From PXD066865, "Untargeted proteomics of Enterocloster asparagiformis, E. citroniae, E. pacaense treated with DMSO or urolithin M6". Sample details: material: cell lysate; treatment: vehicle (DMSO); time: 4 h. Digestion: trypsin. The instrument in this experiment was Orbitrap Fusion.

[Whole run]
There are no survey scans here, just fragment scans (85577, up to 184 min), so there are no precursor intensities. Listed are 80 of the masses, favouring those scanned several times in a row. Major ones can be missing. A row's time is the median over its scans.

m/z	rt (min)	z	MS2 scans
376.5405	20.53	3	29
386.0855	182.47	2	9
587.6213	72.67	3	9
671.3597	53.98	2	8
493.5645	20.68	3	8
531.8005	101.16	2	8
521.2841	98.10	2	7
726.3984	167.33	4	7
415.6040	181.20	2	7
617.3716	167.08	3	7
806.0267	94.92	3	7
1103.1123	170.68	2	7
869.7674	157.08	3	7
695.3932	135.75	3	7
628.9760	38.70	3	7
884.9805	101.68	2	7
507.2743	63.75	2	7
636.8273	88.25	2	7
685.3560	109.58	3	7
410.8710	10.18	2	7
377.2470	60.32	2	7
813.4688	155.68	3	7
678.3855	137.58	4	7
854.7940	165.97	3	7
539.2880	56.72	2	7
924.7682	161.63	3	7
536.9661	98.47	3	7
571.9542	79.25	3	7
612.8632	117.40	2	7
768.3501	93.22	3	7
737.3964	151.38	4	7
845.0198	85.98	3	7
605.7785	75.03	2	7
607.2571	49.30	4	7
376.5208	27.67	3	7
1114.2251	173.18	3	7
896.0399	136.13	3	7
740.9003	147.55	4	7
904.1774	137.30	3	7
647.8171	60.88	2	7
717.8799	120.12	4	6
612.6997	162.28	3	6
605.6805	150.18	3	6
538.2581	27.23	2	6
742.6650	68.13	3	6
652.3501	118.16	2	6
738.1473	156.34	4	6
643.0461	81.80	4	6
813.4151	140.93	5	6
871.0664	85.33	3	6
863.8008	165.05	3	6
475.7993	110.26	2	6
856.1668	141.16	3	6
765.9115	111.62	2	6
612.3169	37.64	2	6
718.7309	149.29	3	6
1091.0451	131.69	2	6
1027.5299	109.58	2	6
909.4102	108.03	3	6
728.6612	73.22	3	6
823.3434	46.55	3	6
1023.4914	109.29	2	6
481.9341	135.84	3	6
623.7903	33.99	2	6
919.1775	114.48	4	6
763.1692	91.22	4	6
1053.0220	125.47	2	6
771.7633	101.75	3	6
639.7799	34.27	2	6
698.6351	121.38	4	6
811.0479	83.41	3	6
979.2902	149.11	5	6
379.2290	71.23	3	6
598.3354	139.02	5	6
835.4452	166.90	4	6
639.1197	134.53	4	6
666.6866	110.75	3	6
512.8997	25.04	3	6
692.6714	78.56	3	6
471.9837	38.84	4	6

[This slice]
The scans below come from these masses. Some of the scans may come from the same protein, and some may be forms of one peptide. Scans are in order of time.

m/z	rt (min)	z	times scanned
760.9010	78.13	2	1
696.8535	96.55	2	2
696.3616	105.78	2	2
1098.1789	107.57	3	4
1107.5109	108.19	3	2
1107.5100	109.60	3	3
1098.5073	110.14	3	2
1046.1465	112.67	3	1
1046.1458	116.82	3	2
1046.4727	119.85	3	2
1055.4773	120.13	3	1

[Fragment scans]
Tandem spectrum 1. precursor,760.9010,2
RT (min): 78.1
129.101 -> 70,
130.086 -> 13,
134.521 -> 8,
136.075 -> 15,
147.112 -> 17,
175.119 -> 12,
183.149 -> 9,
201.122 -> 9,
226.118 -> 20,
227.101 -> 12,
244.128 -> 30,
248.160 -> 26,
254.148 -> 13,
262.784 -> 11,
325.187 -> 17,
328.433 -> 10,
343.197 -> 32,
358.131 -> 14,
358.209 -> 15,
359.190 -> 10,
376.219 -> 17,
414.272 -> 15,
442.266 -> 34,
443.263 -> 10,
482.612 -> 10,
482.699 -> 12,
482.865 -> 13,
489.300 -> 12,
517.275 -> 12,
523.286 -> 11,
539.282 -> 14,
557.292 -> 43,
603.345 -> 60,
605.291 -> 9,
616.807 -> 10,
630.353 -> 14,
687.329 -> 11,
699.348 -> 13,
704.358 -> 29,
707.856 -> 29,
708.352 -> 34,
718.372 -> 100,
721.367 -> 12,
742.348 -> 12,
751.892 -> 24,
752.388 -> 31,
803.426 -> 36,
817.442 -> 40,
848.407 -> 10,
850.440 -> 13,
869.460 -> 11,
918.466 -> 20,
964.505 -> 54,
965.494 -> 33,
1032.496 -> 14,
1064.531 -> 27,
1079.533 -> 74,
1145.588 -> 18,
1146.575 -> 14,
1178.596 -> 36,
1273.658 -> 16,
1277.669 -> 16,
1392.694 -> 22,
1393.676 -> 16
Shortlist:
1) KDVVDFVN[+0.9840]NIQTK [confident]
Assigned peaks: 129.10 = y1-H2O; 130.09 = y1-NH3; 147.11 = y1; 226.12 = b2-H2O; 227.10 = b2-NH3; 244.13 = b2; 248.16 = y2; 325.19 = b3-H2O; 343.20 = b3; 358.21 = y3-H2O; 359.19 = y3-NH3; 376.22 = y3; 414.27 = a4; 442.27 = b4; 489.30 = y4; 539.28 = b5-H2O; 557.29 = b5; 603.35 = y5; 687.33 = b6-NH3; 704.36 = b6; 718.37 = y6; 751.89 = prec-H2O++; 752.39 = prec-NH3++; 803.43 = b7; 817.44 = y7; 964.51 = y8; 1032.50 = b9; 1079.53 = y9; 1145.59 = b10; 1178.60 = y10; 1277.67 = y11; 1392.69 = y12

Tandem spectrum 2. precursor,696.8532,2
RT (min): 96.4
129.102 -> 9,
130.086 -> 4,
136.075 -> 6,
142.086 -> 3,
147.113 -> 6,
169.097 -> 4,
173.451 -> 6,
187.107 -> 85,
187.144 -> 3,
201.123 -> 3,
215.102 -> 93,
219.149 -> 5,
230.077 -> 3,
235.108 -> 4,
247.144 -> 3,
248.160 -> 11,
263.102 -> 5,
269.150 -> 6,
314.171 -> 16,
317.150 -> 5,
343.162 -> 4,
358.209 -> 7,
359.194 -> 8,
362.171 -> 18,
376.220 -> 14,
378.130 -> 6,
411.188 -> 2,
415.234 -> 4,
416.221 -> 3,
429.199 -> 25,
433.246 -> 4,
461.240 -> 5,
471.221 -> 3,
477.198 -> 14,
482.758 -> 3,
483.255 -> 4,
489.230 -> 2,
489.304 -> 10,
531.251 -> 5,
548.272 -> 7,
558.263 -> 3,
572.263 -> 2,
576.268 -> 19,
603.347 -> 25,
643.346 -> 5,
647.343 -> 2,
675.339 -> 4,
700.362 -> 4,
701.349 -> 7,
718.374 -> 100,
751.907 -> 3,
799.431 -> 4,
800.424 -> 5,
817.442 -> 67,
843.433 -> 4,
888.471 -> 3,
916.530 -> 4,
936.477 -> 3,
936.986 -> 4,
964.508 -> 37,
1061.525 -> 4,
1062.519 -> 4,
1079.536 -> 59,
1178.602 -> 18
Compared with scan 1, the neutral mass is about 128.10 Da lighter. The peaks in common include scan 1's y3, y4, y5, y6, y7, y8, y9 and y10. Shifted by that mass: scan 1's b3 to 215.10 (b2 here), b4 to 314.17 (b3 here), b5 to 429.20 (b4 here), b6 to 576.27 (b5 here), b7 to 675.34 (b6 here).
Shortlist:
1) DVVDFVN[+0.9840]NIQTK [probable]
Assigned peaks: 129.10 = y1-H2O; 130.09 = y1-NH3; 147.11 = y1; 187.11 = a2; 215.10 = b2; 219.15 = int(FV-CO); 230.08 = int(N[+0.9840]N); 235.11 = int(DF-CO); 247.14 = int(FV); 248.16 = y2; 263.10 = int(DF); 314.17 = b3; 343.16 = int(N[+0.9840]NI); 358.21 = y3-H2O; 359.19 = y3-NH3; 362.17 = int(VDF); 376.22 = y3; 411.19 = b4-H2O; 429.20 = b4; 461.24 = int(VVDF); 471.22 = int(N[+0.9840]NIQ); 477.20 = int(DFVN[+0.9840]); 482.76 = y8++; 489.30 = y4; 548.27 = a5; 558.26 = b5-H2O; 576.27 = b5; 603.35 = y5; 647.34 = a6; 675.34 = b6; 700.36 = y6-H2O; 701.35 = y6-NH3; 718.37 = y6; 799.43 = y7-H2O; 800.42 = y7-NH3; 817.44 = y7; 964.51 = y8; 1061.53 = y9-H2O; 1062.52 = y9-NH3; 1079.54 = y9; 1178.60 = y10

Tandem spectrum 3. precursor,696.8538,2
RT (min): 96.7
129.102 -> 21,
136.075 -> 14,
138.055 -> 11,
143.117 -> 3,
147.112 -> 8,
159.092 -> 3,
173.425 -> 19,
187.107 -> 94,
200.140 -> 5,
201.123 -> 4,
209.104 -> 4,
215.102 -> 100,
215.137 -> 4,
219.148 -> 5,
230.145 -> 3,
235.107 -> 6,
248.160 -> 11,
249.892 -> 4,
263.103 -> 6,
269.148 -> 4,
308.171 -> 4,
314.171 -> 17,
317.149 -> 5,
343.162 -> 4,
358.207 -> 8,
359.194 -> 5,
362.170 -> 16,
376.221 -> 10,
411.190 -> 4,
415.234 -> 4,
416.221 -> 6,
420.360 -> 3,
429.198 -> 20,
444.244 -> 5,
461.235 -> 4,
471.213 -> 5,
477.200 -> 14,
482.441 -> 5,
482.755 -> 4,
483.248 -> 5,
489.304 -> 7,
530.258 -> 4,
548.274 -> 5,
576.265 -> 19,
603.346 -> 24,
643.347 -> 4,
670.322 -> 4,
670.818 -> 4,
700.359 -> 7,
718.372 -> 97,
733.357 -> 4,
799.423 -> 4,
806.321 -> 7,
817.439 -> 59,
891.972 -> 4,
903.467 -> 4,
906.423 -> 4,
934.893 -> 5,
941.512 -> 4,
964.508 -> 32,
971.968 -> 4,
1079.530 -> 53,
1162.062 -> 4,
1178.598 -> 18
Same precursor as scan 2 and at about the same time. Recurring here: that scan's y4, y5, y6, y7, y8, y8++, y9 and y10.
Shortlist:
1) DVVDFVN[+0.9840]NIQTK [confident]
Assigned peaks: 129.10 = y1-H2O; 147.11 = y1; 187.11 = a2; 215.10 = b2; 235.11 = int(DF-CO); 248.16 = y2; 263.10 = int(DF); 314.17 = b3; 343.16 = int(N[+0.9840]NI); 358.21 = y3-H2O; 359.19 = y3-NH3; 362.17 = int(VDF); 376.22 = y3; 411.19 = b4-H2O; 429.20 = b4; 461.24 = int(VVDF); 477.20 = int(DFVN[+0.9840]); 482.76 = y8++; 489.30 = y4; 548.27 = a5; 576.27 = b5; 603.35 = y5; 700.36 = y6-H2O; 718.37 = y6; 799.42 = y7-H2O; 817.44 = y7; 964.51 = y8; 1079.53 = y9; 1178.60 = y10

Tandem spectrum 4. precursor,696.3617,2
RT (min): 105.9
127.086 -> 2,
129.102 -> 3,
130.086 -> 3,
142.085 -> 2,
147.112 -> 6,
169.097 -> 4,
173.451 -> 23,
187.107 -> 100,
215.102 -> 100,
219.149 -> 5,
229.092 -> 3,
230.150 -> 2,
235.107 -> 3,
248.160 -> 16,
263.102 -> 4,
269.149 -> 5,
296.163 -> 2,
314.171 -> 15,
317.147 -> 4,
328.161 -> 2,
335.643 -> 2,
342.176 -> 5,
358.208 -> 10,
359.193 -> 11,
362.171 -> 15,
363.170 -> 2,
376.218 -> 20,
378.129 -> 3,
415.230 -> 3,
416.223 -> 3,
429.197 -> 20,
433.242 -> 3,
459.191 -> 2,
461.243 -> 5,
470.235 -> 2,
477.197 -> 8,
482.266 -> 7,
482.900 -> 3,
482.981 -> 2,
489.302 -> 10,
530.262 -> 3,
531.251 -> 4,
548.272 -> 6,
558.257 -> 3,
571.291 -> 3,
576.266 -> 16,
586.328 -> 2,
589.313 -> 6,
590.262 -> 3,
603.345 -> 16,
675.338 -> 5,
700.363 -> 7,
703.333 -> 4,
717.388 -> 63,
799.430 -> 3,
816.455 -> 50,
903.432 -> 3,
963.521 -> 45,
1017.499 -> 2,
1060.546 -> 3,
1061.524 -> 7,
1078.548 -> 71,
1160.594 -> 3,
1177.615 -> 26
Against scan 2, the neutral mass is about 0.98 Da lighter. Shared peaks include that scan's b4, b5, b6, y1, y2, y3, y4 and y5. Moved by the same mass, divided by the ion's charge: that scan's y6 to 717.39, y7 to 816.46, y8 to 963.52, y8++ to 482.27, y9 to 1078.55.
Shortlist:
1) DVVDFVNNIQTK [confident]
Assigned peaks: 129.10 = y1-H2O; 130.09 = y1-NH3; 147.11 = y1; 187.11 = a2; 215.10 = b2; 229.09 = int(NN); 230.15 = y2-H2O; 235.11 = int(DF-CO); 248.16 = y2; 263.10 = int(DF); 296.16 = b3-H2O; 314.17 = b3; 328.16 = int(VNN); 342.18 = int(NNI); 358.21 = y3-H2O; 362.17 = int(VDF); 376.22 = y3; 429.20 = b4; 470.24 = int(NNIQ); 482.27 = y8++; 489.30 = y4; 548.27 = a5; 558.26 = b5-H2O; 576.27 = b5; 589.31 = y10++; 603.35 = y5; 675.34 = b6; 700.36 = y6-NH3; 717.39 = y6; 799.43 = y7-NH3; 816.46 = y7; 963.52 = y8; 1060.55 = y9-H2O; 1061.52 = y9-NH3; 1078.55 = y9; 1160.59 = y10-NH3; 1177.62 = y10

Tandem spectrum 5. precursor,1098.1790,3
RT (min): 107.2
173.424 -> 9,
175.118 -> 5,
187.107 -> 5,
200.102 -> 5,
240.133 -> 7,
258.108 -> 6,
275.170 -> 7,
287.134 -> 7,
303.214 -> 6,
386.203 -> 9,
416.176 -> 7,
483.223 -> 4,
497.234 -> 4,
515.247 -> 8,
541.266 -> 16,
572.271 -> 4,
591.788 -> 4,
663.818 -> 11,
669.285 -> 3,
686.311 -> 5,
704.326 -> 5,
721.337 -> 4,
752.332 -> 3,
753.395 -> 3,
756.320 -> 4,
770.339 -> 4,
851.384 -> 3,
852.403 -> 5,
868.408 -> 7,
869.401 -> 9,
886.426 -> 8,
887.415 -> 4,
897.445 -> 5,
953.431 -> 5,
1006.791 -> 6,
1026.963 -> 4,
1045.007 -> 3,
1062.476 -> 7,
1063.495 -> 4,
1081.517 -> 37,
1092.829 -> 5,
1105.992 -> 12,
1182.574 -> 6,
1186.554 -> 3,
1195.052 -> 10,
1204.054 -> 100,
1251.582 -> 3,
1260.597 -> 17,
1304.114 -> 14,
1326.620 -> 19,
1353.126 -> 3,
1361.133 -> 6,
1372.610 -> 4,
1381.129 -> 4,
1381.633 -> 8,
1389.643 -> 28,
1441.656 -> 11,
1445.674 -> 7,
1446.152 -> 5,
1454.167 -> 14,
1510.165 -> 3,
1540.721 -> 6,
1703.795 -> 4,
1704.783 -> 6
Shortlist:
1) VSAQEGNSLPVSAFSDYVDGSTPSGSSAYEKR [confident]
Assigned peaks: 175.12 = y1; 187.11 = b2; 200.10 = int(AQ); 240.13 = b3-H2O; 258.11 = int(QE); 287.13 = int(SAQ); 303.21 = y2; 386.20 = b4; 416.18 = int(SAQE); 497.23 = b5-H2O; 515.25 = b5; 541.27 = y10++; 572.27 = b6; 591.79 = y11++; 663.82 = y13++; 669.29 = b7-NH3; 686.31 = b7; 721.34 = y14++; 753.40 = y6; 756.32 = b8-NH3; 852.40 = y16++; 868.41 = b9-H2O; 869.40 = b9-NH3; 886.43 = b9; 897.45 = y8; 953.43 = y18++; 1026.96 = y19++; 1062.48 = y20++; 1081.52 = y10; 1105.99 = y21++; 1182.57 = y11; 1195.05 = y23-H2O++; 1204.05 = y23++; 1251.58 = y12-H2O; 1260.60 = y24++; 1304.11 = y25++; 1326.62 = y13; 1361.13 = y26++; 1381.13 = y27-NH3++; 1381.63 = y27-NH3++ isotope; 1389.64 = y27++; 1441.66 = y14; 1445.67 = y28-NH3++; 1454.17 = y28++; 1540.72 = y15; 1703.80 = y16

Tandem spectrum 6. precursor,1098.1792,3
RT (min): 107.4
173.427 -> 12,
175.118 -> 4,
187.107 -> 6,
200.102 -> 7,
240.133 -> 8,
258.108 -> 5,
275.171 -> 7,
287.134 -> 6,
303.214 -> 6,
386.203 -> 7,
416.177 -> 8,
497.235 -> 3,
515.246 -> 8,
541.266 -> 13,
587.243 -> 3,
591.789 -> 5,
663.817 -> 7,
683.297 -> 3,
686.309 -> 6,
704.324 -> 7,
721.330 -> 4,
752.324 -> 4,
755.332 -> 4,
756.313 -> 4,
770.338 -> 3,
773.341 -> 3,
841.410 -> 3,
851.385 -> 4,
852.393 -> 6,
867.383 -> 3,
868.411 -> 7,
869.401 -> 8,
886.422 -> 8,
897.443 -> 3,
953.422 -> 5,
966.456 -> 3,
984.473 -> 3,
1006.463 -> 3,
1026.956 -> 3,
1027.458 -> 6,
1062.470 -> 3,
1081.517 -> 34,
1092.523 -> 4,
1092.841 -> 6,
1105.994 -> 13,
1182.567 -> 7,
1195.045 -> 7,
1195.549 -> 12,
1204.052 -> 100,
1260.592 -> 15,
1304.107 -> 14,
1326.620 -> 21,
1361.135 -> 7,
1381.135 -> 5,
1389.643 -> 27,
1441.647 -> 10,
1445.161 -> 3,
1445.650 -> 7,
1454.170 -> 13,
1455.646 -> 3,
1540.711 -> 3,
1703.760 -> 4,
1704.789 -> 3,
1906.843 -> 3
The same precursor as scan 5 and at about the same time. Recurring here: that scan's y20++, y21++, y23++, y24++, y25++, y26++, y27++ and y28++.
Shortlist:
1) VSAQEGNSLPVSAFSDYVDGSTPSGSSAYEKR [confident]
Assigned peaks: 175.12 = y1; 187.11 = b2; 200.10 = int(AQ); 240.13 = b3-H2O; 258.11 = int(QE); 287.13 = int(SAQ); 303.21 = y2; 386.20 = b4; 416.18 = int(SAQE); 497.24 = b5-H2O; 515.25 = b5; 541.27 = y10++; 591.79 = y11++; 663.82 = y13++; 686.31 = b7; 721.33 = y14++; 755.33 = b8-H2O; 756.31 = b8-NH3; 773.34 = b8; 852.39 = y16++; 868.41 = b9-H2O; 869.40 = b9-NH3; 886.42 = b9; 897.44 = y8; 953.42 = y18++; 966.46 = b10-NH3; 984.47 = y9; 1026.96 = y19++; 1027.46 = y19++ isotope; 1062.47 = y20++; 1081.52 = y10; 1105.99 = y21++; 1182.57 = y11; 1195.05 = y23-H2O++; 1195.55 = y23-NH3++; 1204.05 = y23++; 1260.59 = y24++; 1304.11 = y25++; 1326.62 = y13; 1361.14 = y26++; 1381.14 = y27-NH3++; 1389.64 = y27++; 1441.65 = y14; 1445.16 = y28-H2O++; 1445.65 = y28-NH3++; 1454.17 = y28++; 1540.71 = y15; 1703.76 = y16

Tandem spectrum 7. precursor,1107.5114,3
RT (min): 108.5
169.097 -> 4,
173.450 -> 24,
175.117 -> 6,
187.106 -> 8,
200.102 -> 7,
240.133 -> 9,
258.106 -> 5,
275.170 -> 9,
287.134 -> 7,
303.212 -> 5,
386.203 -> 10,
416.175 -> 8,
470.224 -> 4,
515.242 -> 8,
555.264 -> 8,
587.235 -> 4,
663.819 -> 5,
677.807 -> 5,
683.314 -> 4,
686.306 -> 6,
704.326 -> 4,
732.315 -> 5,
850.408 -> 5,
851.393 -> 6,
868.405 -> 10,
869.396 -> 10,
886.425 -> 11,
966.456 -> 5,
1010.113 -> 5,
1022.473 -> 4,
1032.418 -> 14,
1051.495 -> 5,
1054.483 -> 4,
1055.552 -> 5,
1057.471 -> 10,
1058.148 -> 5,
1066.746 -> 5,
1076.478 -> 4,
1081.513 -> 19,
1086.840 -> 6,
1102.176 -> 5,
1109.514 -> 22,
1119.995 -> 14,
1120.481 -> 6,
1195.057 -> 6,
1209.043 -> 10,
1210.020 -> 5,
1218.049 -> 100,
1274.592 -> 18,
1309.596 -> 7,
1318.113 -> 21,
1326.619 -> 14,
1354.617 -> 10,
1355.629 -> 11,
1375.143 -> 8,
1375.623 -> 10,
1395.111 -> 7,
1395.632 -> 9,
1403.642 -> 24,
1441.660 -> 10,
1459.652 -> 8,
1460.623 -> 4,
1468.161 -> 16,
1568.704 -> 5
Shortlist:
1) VSAQEGNSLPVSAFSDYVDGSTPSGSS[+27.9949]AYEKR [unlikely]
2) VSAQEGNSLPVSAFSDYVDGSTPSGS[+27.9949]SAYEKR [unlikely]
3) VSAQEGNSLPVSAFS[+27.9949]DYVDGSTPSGSSAYEKR [unlikely]
4) VSAQEGNSLPVSAFSDYVDGSTPS[+27.9949]GSSAYEKR [unlikely]
Assigned peaks (best match): 169.10 = b2-H2O; 175.12 = y1; 187.11 = b2; 200.10 = int(AQ); 240.13 = b3-H2O; 258.11 = int(QE); 287.13 = int(SAQ); 303.21 = y2; 386.20 = b4; 416.18 = int(SAQE); 515.24 = b5; 555.26 = y10++; 677.81 = y13++; 686.31 = b7; 850.41 = y7-H2O; 851.39 = y7-NH3; 868.41 = y7; 869.40 = b9-NH3; 886.43 = b9; 966.46 = b10-NH3; 1076.48 = y20++; 1109.51 = y10; 1120.00 = y21++; 1209.04 = y23-H2O++; 1218.05 = y23++; 1274.59 = y24++; 1309.60 = y25-NH3++; 1318.11 = y25++; 1354.62 = y13; 1355.63 = y13 isotope; 1375.14 = y26++; 1395.11 = y27-NH3++; 1403.64 = y27++; 1459.65 = y28-NH3++; 1468.16 = y28++; 1568.70 = y15

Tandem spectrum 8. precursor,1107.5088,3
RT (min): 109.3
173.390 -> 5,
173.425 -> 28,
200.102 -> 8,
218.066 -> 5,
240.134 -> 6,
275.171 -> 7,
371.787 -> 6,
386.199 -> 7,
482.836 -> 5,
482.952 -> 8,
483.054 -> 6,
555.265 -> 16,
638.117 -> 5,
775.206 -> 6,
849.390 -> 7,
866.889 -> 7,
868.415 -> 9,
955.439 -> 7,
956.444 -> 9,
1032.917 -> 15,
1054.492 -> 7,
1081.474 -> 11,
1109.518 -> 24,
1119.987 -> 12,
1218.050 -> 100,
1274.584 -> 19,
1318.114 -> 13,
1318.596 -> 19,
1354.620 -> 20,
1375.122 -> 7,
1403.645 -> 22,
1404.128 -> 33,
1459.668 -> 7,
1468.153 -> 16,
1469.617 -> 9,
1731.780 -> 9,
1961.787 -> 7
Shortlist:
1) VSAQEGNSLPVSAFSDYVDGSTPS[+27.9949]GSSAYEKR [unlikely]
2) VSAQEGNSLPVSAFSDYVDGSTPSGSS[+27.9949]AYEKR [unlikely]
3) VSAQEGNSLPVSAFSDYVDGSTPSGS[+27.9949]SAYEKR [unlikely]
Assigned peaks (best match): 200.10 = int(AQ); 240.13 = b3-H2O; 386.20 = b4; 555.27 = y10++; 868.42 = b9-H2O; 1109.52 = y10; 1119.99 = y21++; 1218.05 = y23++; 1274.58 = y24++; 1318.11 = y25++; 1354.62 = y13; 1375.12 = y26++; 1403.65 = y27++; 1459.67 = y28-NH3++; 1468.15 = y28++; 1731.78 = y16

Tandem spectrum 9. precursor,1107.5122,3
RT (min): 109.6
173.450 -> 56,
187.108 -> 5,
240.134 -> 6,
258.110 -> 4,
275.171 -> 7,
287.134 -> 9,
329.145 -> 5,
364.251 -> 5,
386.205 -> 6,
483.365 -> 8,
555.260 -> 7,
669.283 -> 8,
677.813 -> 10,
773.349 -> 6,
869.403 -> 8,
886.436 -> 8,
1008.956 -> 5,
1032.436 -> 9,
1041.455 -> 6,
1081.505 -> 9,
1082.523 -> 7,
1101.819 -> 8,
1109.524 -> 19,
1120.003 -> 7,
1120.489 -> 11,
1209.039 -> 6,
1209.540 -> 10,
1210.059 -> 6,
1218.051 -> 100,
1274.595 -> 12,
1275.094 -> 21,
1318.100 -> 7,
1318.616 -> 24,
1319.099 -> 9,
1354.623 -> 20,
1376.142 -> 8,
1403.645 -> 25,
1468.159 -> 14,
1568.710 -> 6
Shortlist:
1) VSAQEGNSLPVSAFSDYVDGSTPSGSS[+27.9949]AYEKR [unlikely]
2) VSAQEGNSLPVSAFSDYVDGSTPSGS[+27.9949]SAYEKR [unlikely]
3) VSAQEGNSLPVSAFSDYVDGSTPS[+27.9949]GSSAYEKR [unlikely]
Assigned peaks (best match): 187.11 = b2; 240.13 = b3-H2O; 258.11 = int(QE); 287.13 = int(SAQ); 329.15 = int(AQE); 386.21 = b4; 555.26 = y10++; 669.28 = b7-NH3; 677.81 = y13++; 773.35 = b8; 869.40 = b9-NH3; 886.44 = b9; 1032.44 = y19-NH3++; 1101.82 = prec-NH3+++; 1109.52 = y10; 1120.00 = y21++; 1209.04 = y23-H2O++; 1209.54 = y23-NH3++; 1218.05 = y23++; 1274.60 = y24++; 1275.09 = y24++ isotope; 1318.10 = y25++; 1354.62 = y13; 1403.65 = y27++; 1468.16 = y28++; 1568.71 = y15

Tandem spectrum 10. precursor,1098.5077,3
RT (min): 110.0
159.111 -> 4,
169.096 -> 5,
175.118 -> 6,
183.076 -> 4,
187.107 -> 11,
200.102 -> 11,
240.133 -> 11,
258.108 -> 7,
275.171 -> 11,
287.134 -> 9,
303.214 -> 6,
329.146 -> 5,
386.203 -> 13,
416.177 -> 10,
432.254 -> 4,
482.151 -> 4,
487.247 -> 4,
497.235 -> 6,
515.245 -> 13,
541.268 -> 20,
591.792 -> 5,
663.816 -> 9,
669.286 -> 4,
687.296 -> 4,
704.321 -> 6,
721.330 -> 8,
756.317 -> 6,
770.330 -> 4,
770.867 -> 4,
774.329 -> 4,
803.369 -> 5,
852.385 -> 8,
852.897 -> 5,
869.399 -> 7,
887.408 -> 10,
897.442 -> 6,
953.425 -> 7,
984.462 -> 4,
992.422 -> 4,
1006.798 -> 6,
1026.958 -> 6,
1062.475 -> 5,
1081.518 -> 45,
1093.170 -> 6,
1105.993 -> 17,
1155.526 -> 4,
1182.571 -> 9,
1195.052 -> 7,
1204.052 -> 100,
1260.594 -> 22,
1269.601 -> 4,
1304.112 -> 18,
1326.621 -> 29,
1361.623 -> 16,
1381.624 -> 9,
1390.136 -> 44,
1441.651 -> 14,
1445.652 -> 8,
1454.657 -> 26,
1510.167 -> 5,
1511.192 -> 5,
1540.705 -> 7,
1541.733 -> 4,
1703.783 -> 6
Relative to scan 6, the neutral mass is about 0.99 Da heavier. Shared peaks include scan 6's y16, y18++, y19++, y20++, y21++, y23++, y24++ and y25++. Moved by the same mass, divided by the ion's charge: that scan's b7 to 687.30, b8 to 774.33, b9 to 887.41, y26++ to 1361.62, y27++ to 1390.14.
Shortlist:
1) VSAQEGN[+0.9840]SLPVSAFSDYVDGSTPSGSSAYEKR [confident]
Assigned peaks: 159.11 = a2; 169.10 = b2-H2O; 175.12 = y1; 187.11 = b2; 200.10 = int(AQ); 240.13 = b3-H2O; 258.11 = int(QE); 287.13 = int(SAQ); 303.21 = y2; 329.15 = int(AQE); 386.20 = b4; 416.18 = int(SAQE); 432.25 = y3; 487.25 = a5; 497.24 = b5-H2O; 515.25 = b5; 541.27 = y10++; 591.79 = y11++; 663.82 = y13++; 669.29 = b7-H2O; 687.30 = b7; 721.33 = y14++; 756.32 = b8-H2O; 770.87 = y15++; 774.33 = b8; 869.40 = b9-H2O; 887.41 = b9; 897.44 = y8; 953.43 = y18++; 984.46 = b10; 1026.96 = y19++; 1062.48 = y20++; 1081.52 = y10; 1105.99 = y21++; 1155.53 = y22++; 1182.57 = y11; 1195.05 = y23-H2O++; 1204.05 = y23++; 1260.59 = y24++; 1269.60 = y12; 1304.11 = y25++; 1326.62 = y13; 1361.62 = y26++; 1381.62 = y27-NH3++; 1390.14 = y27++; 1441.65 = y14; 1445.65 = y28-H2O++; 1454.66 = y28++; 1510.17 = y29-NH3++; 1703.78 = y16

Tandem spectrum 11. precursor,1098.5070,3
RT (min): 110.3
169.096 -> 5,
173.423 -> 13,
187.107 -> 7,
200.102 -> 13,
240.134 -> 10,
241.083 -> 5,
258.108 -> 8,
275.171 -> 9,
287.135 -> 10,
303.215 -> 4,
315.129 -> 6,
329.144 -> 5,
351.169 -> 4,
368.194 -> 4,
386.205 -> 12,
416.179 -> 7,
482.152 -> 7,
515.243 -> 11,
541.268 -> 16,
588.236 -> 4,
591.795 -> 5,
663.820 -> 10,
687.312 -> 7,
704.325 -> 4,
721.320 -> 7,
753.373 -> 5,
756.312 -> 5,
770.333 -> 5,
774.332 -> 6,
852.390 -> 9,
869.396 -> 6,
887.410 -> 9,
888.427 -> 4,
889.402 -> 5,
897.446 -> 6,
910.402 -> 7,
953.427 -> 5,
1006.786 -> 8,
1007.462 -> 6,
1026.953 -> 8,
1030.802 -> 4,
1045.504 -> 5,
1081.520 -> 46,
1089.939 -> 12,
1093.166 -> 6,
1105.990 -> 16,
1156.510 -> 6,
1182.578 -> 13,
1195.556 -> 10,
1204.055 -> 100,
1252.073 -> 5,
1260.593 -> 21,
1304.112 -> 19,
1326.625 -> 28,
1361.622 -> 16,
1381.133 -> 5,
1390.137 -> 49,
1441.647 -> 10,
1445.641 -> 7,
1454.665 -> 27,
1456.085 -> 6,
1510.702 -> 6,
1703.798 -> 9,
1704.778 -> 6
Same precursor as scan 10 and at about the same time. Recurring here: scan 10's y19++, y21++, y23++, y24++, y25++, y26++, y27++ and y28++.
Shortlist:
1) VSAQEGN[+0.9840]SLPVSAFSDYVDGSTPSGSSAYEKR [confident]
Assigned peaks: 169.10 = b2-H2O; 187.11 = b2; 200.10 = int(AQ); 240.13 = b3-H2O; 258.11 = int(QE); 287.14 = int(SAQ); 303.22 = y2; 315.13 = int(QEG); 329.14 = int(AQE); 368.19 = b4-H2O; 386.21 = b4; 416.18 = int(SAQE); 515.24 = b5; 541.27 = y10++; 591.80 = y11++; 663.82 = y13++; 721.32 = y14++; 756.31 = b8-H2O; 774.33 = b8; 852.39 = y16++; 869.40 = b9-H2O; 887.41 = b9; 897.45 = y8; 953.43 = y18++; 1026.95 = y19++; 1081.52 = y10; 1105.99 = y21++; 1182.58 = y11; 1195.56 = y23-NH3++; 1204.06 = y23++; 1252.07 = y24-NH3++; 1260.59 = y24++; 1304.11 = y25++; 1326.63 = y13; 1361.62 = y26++; 1381.13 = y27-H2O++; 1390.14 = y27++; 1441.65 = y14; 1445.64 = y28-H2O++; 1454.67 = y28++; 1703.80 = y16

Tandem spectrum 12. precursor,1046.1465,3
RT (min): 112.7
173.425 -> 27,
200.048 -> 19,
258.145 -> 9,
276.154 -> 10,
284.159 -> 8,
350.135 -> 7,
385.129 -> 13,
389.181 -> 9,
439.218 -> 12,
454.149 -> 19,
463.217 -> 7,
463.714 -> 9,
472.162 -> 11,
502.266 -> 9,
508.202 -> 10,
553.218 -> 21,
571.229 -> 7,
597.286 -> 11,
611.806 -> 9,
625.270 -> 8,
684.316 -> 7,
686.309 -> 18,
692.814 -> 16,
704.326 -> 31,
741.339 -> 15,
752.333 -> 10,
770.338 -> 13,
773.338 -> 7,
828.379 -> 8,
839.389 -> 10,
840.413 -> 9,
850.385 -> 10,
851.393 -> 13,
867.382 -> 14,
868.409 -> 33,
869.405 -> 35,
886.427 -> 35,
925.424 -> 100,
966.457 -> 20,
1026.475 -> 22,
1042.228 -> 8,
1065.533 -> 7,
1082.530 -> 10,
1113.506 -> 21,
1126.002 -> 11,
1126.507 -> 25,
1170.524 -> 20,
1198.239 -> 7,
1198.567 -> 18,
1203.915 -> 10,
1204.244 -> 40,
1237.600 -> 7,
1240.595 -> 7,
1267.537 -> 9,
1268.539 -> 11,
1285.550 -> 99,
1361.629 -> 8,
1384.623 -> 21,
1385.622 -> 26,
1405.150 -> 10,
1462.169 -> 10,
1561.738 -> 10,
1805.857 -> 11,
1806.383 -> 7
Against scan 5, this peptide measures about 156.10 Da lighter. Shared peaks include that scan's b7 and b9. Shifted by that mass, divided by the ion's charge: scan 5's y6 to 597.29 (y5 here), y8 to 741.34 (y7 here), y10 to 925.42 (y9 here), y10++ to 463.22 (y9++ here), y11 to 1026.48 (y10 here).
Shortlist:
1) VSAQEGNSLPVSAFSDYVDGSTPSGSSAYEK [confident]
Assigned peaks: 258.15 = b3; 276.15 = y2; 284.16 = int(PVS); 350.14 = int(FSD); 439.22 = y3; 463.22 = y9++; 502.27 = int(PVSAF); 597.29 = y5; 684.32 = y6; 686.31 = b7; 692.81 = y14++; 741.34 = y7; 773.34 = b8; 828.38 = y8; 868.41 = b9-H2O; 869.41 = b9-NH3; 886.43 = b9; 925.42 = y9; 966.46 = b10-NH3; 1026.48 = y10; 1065.53 = b11-NH3; 1082.53 = b11; 1113.51 = y11; 1126.00 = y22++; 1126.51 = y22++ isotope; 1170.52 = y12; 1240.60 = b13; 1267.54 = y13-H2O; 1268.54 = y13-NH3; 1285.55 = y13; 1384.62 = y14; 1385.62 = y14 isotope

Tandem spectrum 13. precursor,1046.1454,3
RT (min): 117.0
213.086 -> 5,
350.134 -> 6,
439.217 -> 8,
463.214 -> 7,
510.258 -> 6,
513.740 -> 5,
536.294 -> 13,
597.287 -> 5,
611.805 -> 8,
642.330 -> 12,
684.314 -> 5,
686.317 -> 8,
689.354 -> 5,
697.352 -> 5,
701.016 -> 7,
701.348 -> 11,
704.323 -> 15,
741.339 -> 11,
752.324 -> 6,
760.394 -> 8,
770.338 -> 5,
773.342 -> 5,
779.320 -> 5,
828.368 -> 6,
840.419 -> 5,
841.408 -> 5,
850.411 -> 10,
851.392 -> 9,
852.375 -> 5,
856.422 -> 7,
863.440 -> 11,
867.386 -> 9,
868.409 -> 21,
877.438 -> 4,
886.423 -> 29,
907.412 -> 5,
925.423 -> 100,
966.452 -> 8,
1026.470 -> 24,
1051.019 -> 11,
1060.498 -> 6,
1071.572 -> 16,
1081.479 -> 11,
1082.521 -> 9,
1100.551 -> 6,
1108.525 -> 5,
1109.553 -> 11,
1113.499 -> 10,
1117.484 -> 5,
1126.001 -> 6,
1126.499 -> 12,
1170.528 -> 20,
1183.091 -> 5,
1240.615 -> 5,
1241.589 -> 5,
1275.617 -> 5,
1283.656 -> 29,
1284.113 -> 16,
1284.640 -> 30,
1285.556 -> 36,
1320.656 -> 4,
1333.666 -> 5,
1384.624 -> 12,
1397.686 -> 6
The same precursor as scan 12, but 4 min later. Shared peaks include scan 12's y9, y9++, y10, y11, y12, y13, y14 and y22++.
Shortlist:
1) VSAQEGNSLPVSAFSDYVDGSTPSGSSAYEK [confident]
Assigned peaks: 350.13 = int(FSD); 439.22 = y3; 463.21 = y9++; 510.26 = y4; 513.74 = y10++; 597.29 = y5; 684.31 = y6; 686.32 = b7; 741.34 = y7; 773.34 = b8; 828.37 = y8; 868.41 = b9-H2O; 886.42 = b9; 907.41 = y9-H2O; 925.42 = y9; 966.45 = b10-NH3; 1026.47 = y10; 1113.50 = y11; 1117.48 = y22-NH3++; 1126.00 = y22++; 1126.50 = y22++ isotope; 1170.53 = y12; 1240.62 = b13; 1285.56 = y13; 1384.62 = y14

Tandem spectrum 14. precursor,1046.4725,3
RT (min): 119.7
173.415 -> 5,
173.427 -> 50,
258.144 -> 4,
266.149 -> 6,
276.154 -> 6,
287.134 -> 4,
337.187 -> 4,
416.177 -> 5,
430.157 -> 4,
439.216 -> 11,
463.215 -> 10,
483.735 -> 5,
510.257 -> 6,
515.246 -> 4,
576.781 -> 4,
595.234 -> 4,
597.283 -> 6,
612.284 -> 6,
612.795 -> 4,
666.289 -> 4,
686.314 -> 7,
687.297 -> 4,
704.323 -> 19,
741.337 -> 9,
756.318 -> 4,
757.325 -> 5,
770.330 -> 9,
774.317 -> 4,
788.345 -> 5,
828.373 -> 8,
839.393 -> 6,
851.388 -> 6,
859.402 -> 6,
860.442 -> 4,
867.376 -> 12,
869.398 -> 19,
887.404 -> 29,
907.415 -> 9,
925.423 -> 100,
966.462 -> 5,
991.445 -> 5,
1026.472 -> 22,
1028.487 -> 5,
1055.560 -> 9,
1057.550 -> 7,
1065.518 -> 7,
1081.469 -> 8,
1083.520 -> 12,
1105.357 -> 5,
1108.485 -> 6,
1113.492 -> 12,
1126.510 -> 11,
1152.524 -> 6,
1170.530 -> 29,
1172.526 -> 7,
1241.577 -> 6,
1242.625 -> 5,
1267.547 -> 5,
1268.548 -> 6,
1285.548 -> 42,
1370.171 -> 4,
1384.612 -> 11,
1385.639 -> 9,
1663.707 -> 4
Compared with scan 12, the neutral mass is about 0.98 Da heavier. Recurring here: that scan's y8, y9, y9++, y10, y11, y12, y13 and y14. Moved by the same mass: that scan's b7 to 687.30, b8 to 774.32, b9 to 887.40, b11 to 1083.52, b13 to 1241.58.
Shortlist:
1) VSAQEGN[+0.9840]SLPVSAFSDYVDGSTPSGSSAYEK [probable]
Assigned peaks: 258.14 = b3; 276.15 = y2; 287.13 = int(SAQ); 416.18 = int(SAQE); 430.16 = int(QEGN[+0.9840]); 439.22 = y3; 463.22 = y9++; 510.26 = y4; 515.25 = b5; 597.28 = y5; 687.30 = b7; 741.34 = y7; 756.32 = b8-H2O; 774.32 = b8; 828.37 = y8; 869.40 = b9-H2O; 887.40 = b9; 907.42 = y9-H2O; 925.42 = y9; 966.46 = b10-H2O; 1026.47 = y10; 1065.52 = b11-H2O; 1083.52 = b11; 1113.49 = y11; 1152.52 = y12-H2O; 1170.53 = y12; 1241.58 = b13; 1267.55 = y13-H2O; 1268.55 = y13-NH3; 1285.55 = y13; 1384.61 = y14

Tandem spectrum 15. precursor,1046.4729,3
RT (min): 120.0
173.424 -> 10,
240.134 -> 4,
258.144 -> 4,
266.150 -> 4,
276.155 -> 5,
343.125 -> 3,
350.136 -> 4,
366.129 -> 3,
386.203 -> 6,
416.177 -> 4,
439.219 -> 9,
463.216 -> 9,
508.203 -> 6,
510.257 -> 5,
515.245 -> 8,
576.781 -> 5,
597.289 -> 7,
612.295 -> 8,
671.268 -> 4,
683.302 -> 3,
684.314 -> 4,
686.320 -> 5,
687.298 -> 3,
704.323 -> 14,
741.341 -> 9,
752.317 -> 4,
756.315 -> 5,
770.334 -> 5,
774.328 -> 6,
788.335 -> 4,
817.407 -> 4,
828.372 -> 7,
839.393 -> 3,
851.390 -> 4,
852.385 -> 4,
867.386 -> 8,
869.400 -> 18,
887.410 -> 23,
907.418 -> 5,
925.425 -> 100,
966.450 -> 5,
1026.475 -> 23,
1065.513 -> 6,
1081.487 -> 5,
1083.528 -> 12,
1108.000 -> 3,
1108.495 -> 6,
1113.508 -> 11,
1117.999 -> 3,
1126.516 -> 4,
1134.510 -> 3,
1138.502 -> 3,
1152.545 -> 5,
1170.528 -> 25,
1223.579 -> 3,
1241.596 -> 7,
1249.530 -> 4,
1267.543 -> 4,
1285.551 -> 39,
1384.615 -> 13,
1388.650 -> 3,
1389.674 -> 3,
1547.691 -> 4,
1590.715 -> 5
Same precursor as scan 14 and at about the same time. The peaks in common include scan 14's y8, y9, y9++, y10, y11, y12, y13 and y14.
Shortlist:
1) VSAQEGN[+0.9840]SLPVSAFSDYVDGSTPSGSSAYEK [probable]
Assigned peaks: 240.13 = b3-H2O; 258.14 = b3; 276.16 = y2; 350.14 = int(FSD); 366.13 = int(SDY); 386.20 = b4; 416.18 = int(SAQE); 439.22 = y3; 463.22 = y9++; 510.26 = y4; 515.25 = b5; 597.29 = y5; 684.31 = y6; 687.30 = b7; 741.34 = y7; 756.32 = b8-H2O; 774.33 = b8; 828.37 = y8; 869.40 = b9-H2O; 887.41 = b9; 907.42 = y9-H2O; 925.43 = y9; 966.45 = b10-H2O; 1026.48 = y10; 1065.51 = b11-H2O; 1083.53 = b11; 1113.51 = y11; 1152.55 = b12-H2O; 1170.53 = y12; 1223.58 = b13-H2O; 1241.60 = b13; 1267.54 = y13-H2O; 1285.55 = y13; 1384.62 = y14; 1388.65 = b14; 1547.69 = y15; 1590.72 = b16

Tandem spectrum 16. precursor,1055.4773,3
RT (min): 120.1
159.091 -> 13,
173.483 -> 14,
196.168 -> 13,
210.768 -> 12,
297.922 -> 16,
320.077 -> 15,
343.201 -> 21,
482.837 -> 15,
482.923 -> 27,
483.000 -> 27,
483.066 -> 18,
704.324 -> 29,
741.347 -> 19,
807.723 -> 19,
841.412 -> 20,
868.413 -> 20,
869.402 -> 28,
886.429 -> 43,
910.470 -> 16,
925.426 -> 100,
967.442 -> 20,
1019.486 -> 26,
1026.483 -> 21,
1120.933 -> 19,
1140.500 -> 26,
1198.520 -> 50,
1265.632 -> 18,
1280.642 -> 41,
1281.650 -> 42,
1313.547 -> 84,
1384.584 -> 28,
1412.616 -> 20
Shortlist:
1) VSAQEGNSLPVSAFSDYVDGS[+27.9949]TPSGSSAYEK [possible]
Assigned peaks: 741.35 = y7; 868.41 = b9-H2O; 869.40 = b9-NH3; 886.43 = b9; 925.43 = y9; 1026.48 = y10; 1198.52 = y12; 1313.55 = y13; 1412.62 = y14

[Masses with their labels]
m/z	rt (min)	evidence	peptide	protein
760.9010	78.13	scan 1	KDVVDFVN[+0.9840]NIQTK	nifJ
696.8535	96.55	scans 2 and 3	DVVDFVN[+0.9840]NIQTK	nifJ
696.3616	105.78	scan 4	DVVDFVNNIQTK	nifJ
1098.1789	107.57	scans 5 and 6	VSAQEGNSLPVSAFSDYVDGSTPSGSSAYEKR	nifJ
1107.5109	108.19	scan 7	VSAQEGNSLPVSAFSDYVDGSTPSGSS[+27.9949]AYEKR (only a guess)	nifJ, if the peptide is right
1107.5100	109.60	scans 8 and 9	VSAQEGNSLPVSAFSDYVDGSTPS[+27.9949]GSSAYEKR (only a guess)	nifJ, if the peptide is right
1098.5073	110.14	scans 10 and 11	VSAQEGN[+0.9840]SLPVSAFSDYVDGSTPSGSSAYEKR	nifJ
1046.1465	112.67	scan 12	VSAQEGNSLPVSAFSDYVDGSTPSGSSAYEK	nifJ
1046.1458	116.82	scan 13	VSAQEGNSLPVSAFSDYVDGSTPSGSSAYEK	nifJ
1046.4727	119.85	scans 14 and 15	VSAQEGN[+0.9840]SLPVSAFSDYVDGSTPSGSSAYEK	nifJ
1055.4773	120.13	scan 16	VSAQEGNSLPVSAFSDYVDGS[+27.9949]TPSGSSAYEK (only a guess)	nifJ, if the peptide is right

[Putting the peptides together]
- Scans 1, 2, 3, 4, 5, 6, 10, 11, 12, 13, 14 and 15: 4 peptides of Pyruvate:ferredoxin (Flavodoxin) oxidoreductase (nifJ, A0ABV1D9L2, Enterocloster hominis). These scans cover residues 636-680 of its 936 residues. Scans 7, 8, 9 and 16 may belong here too.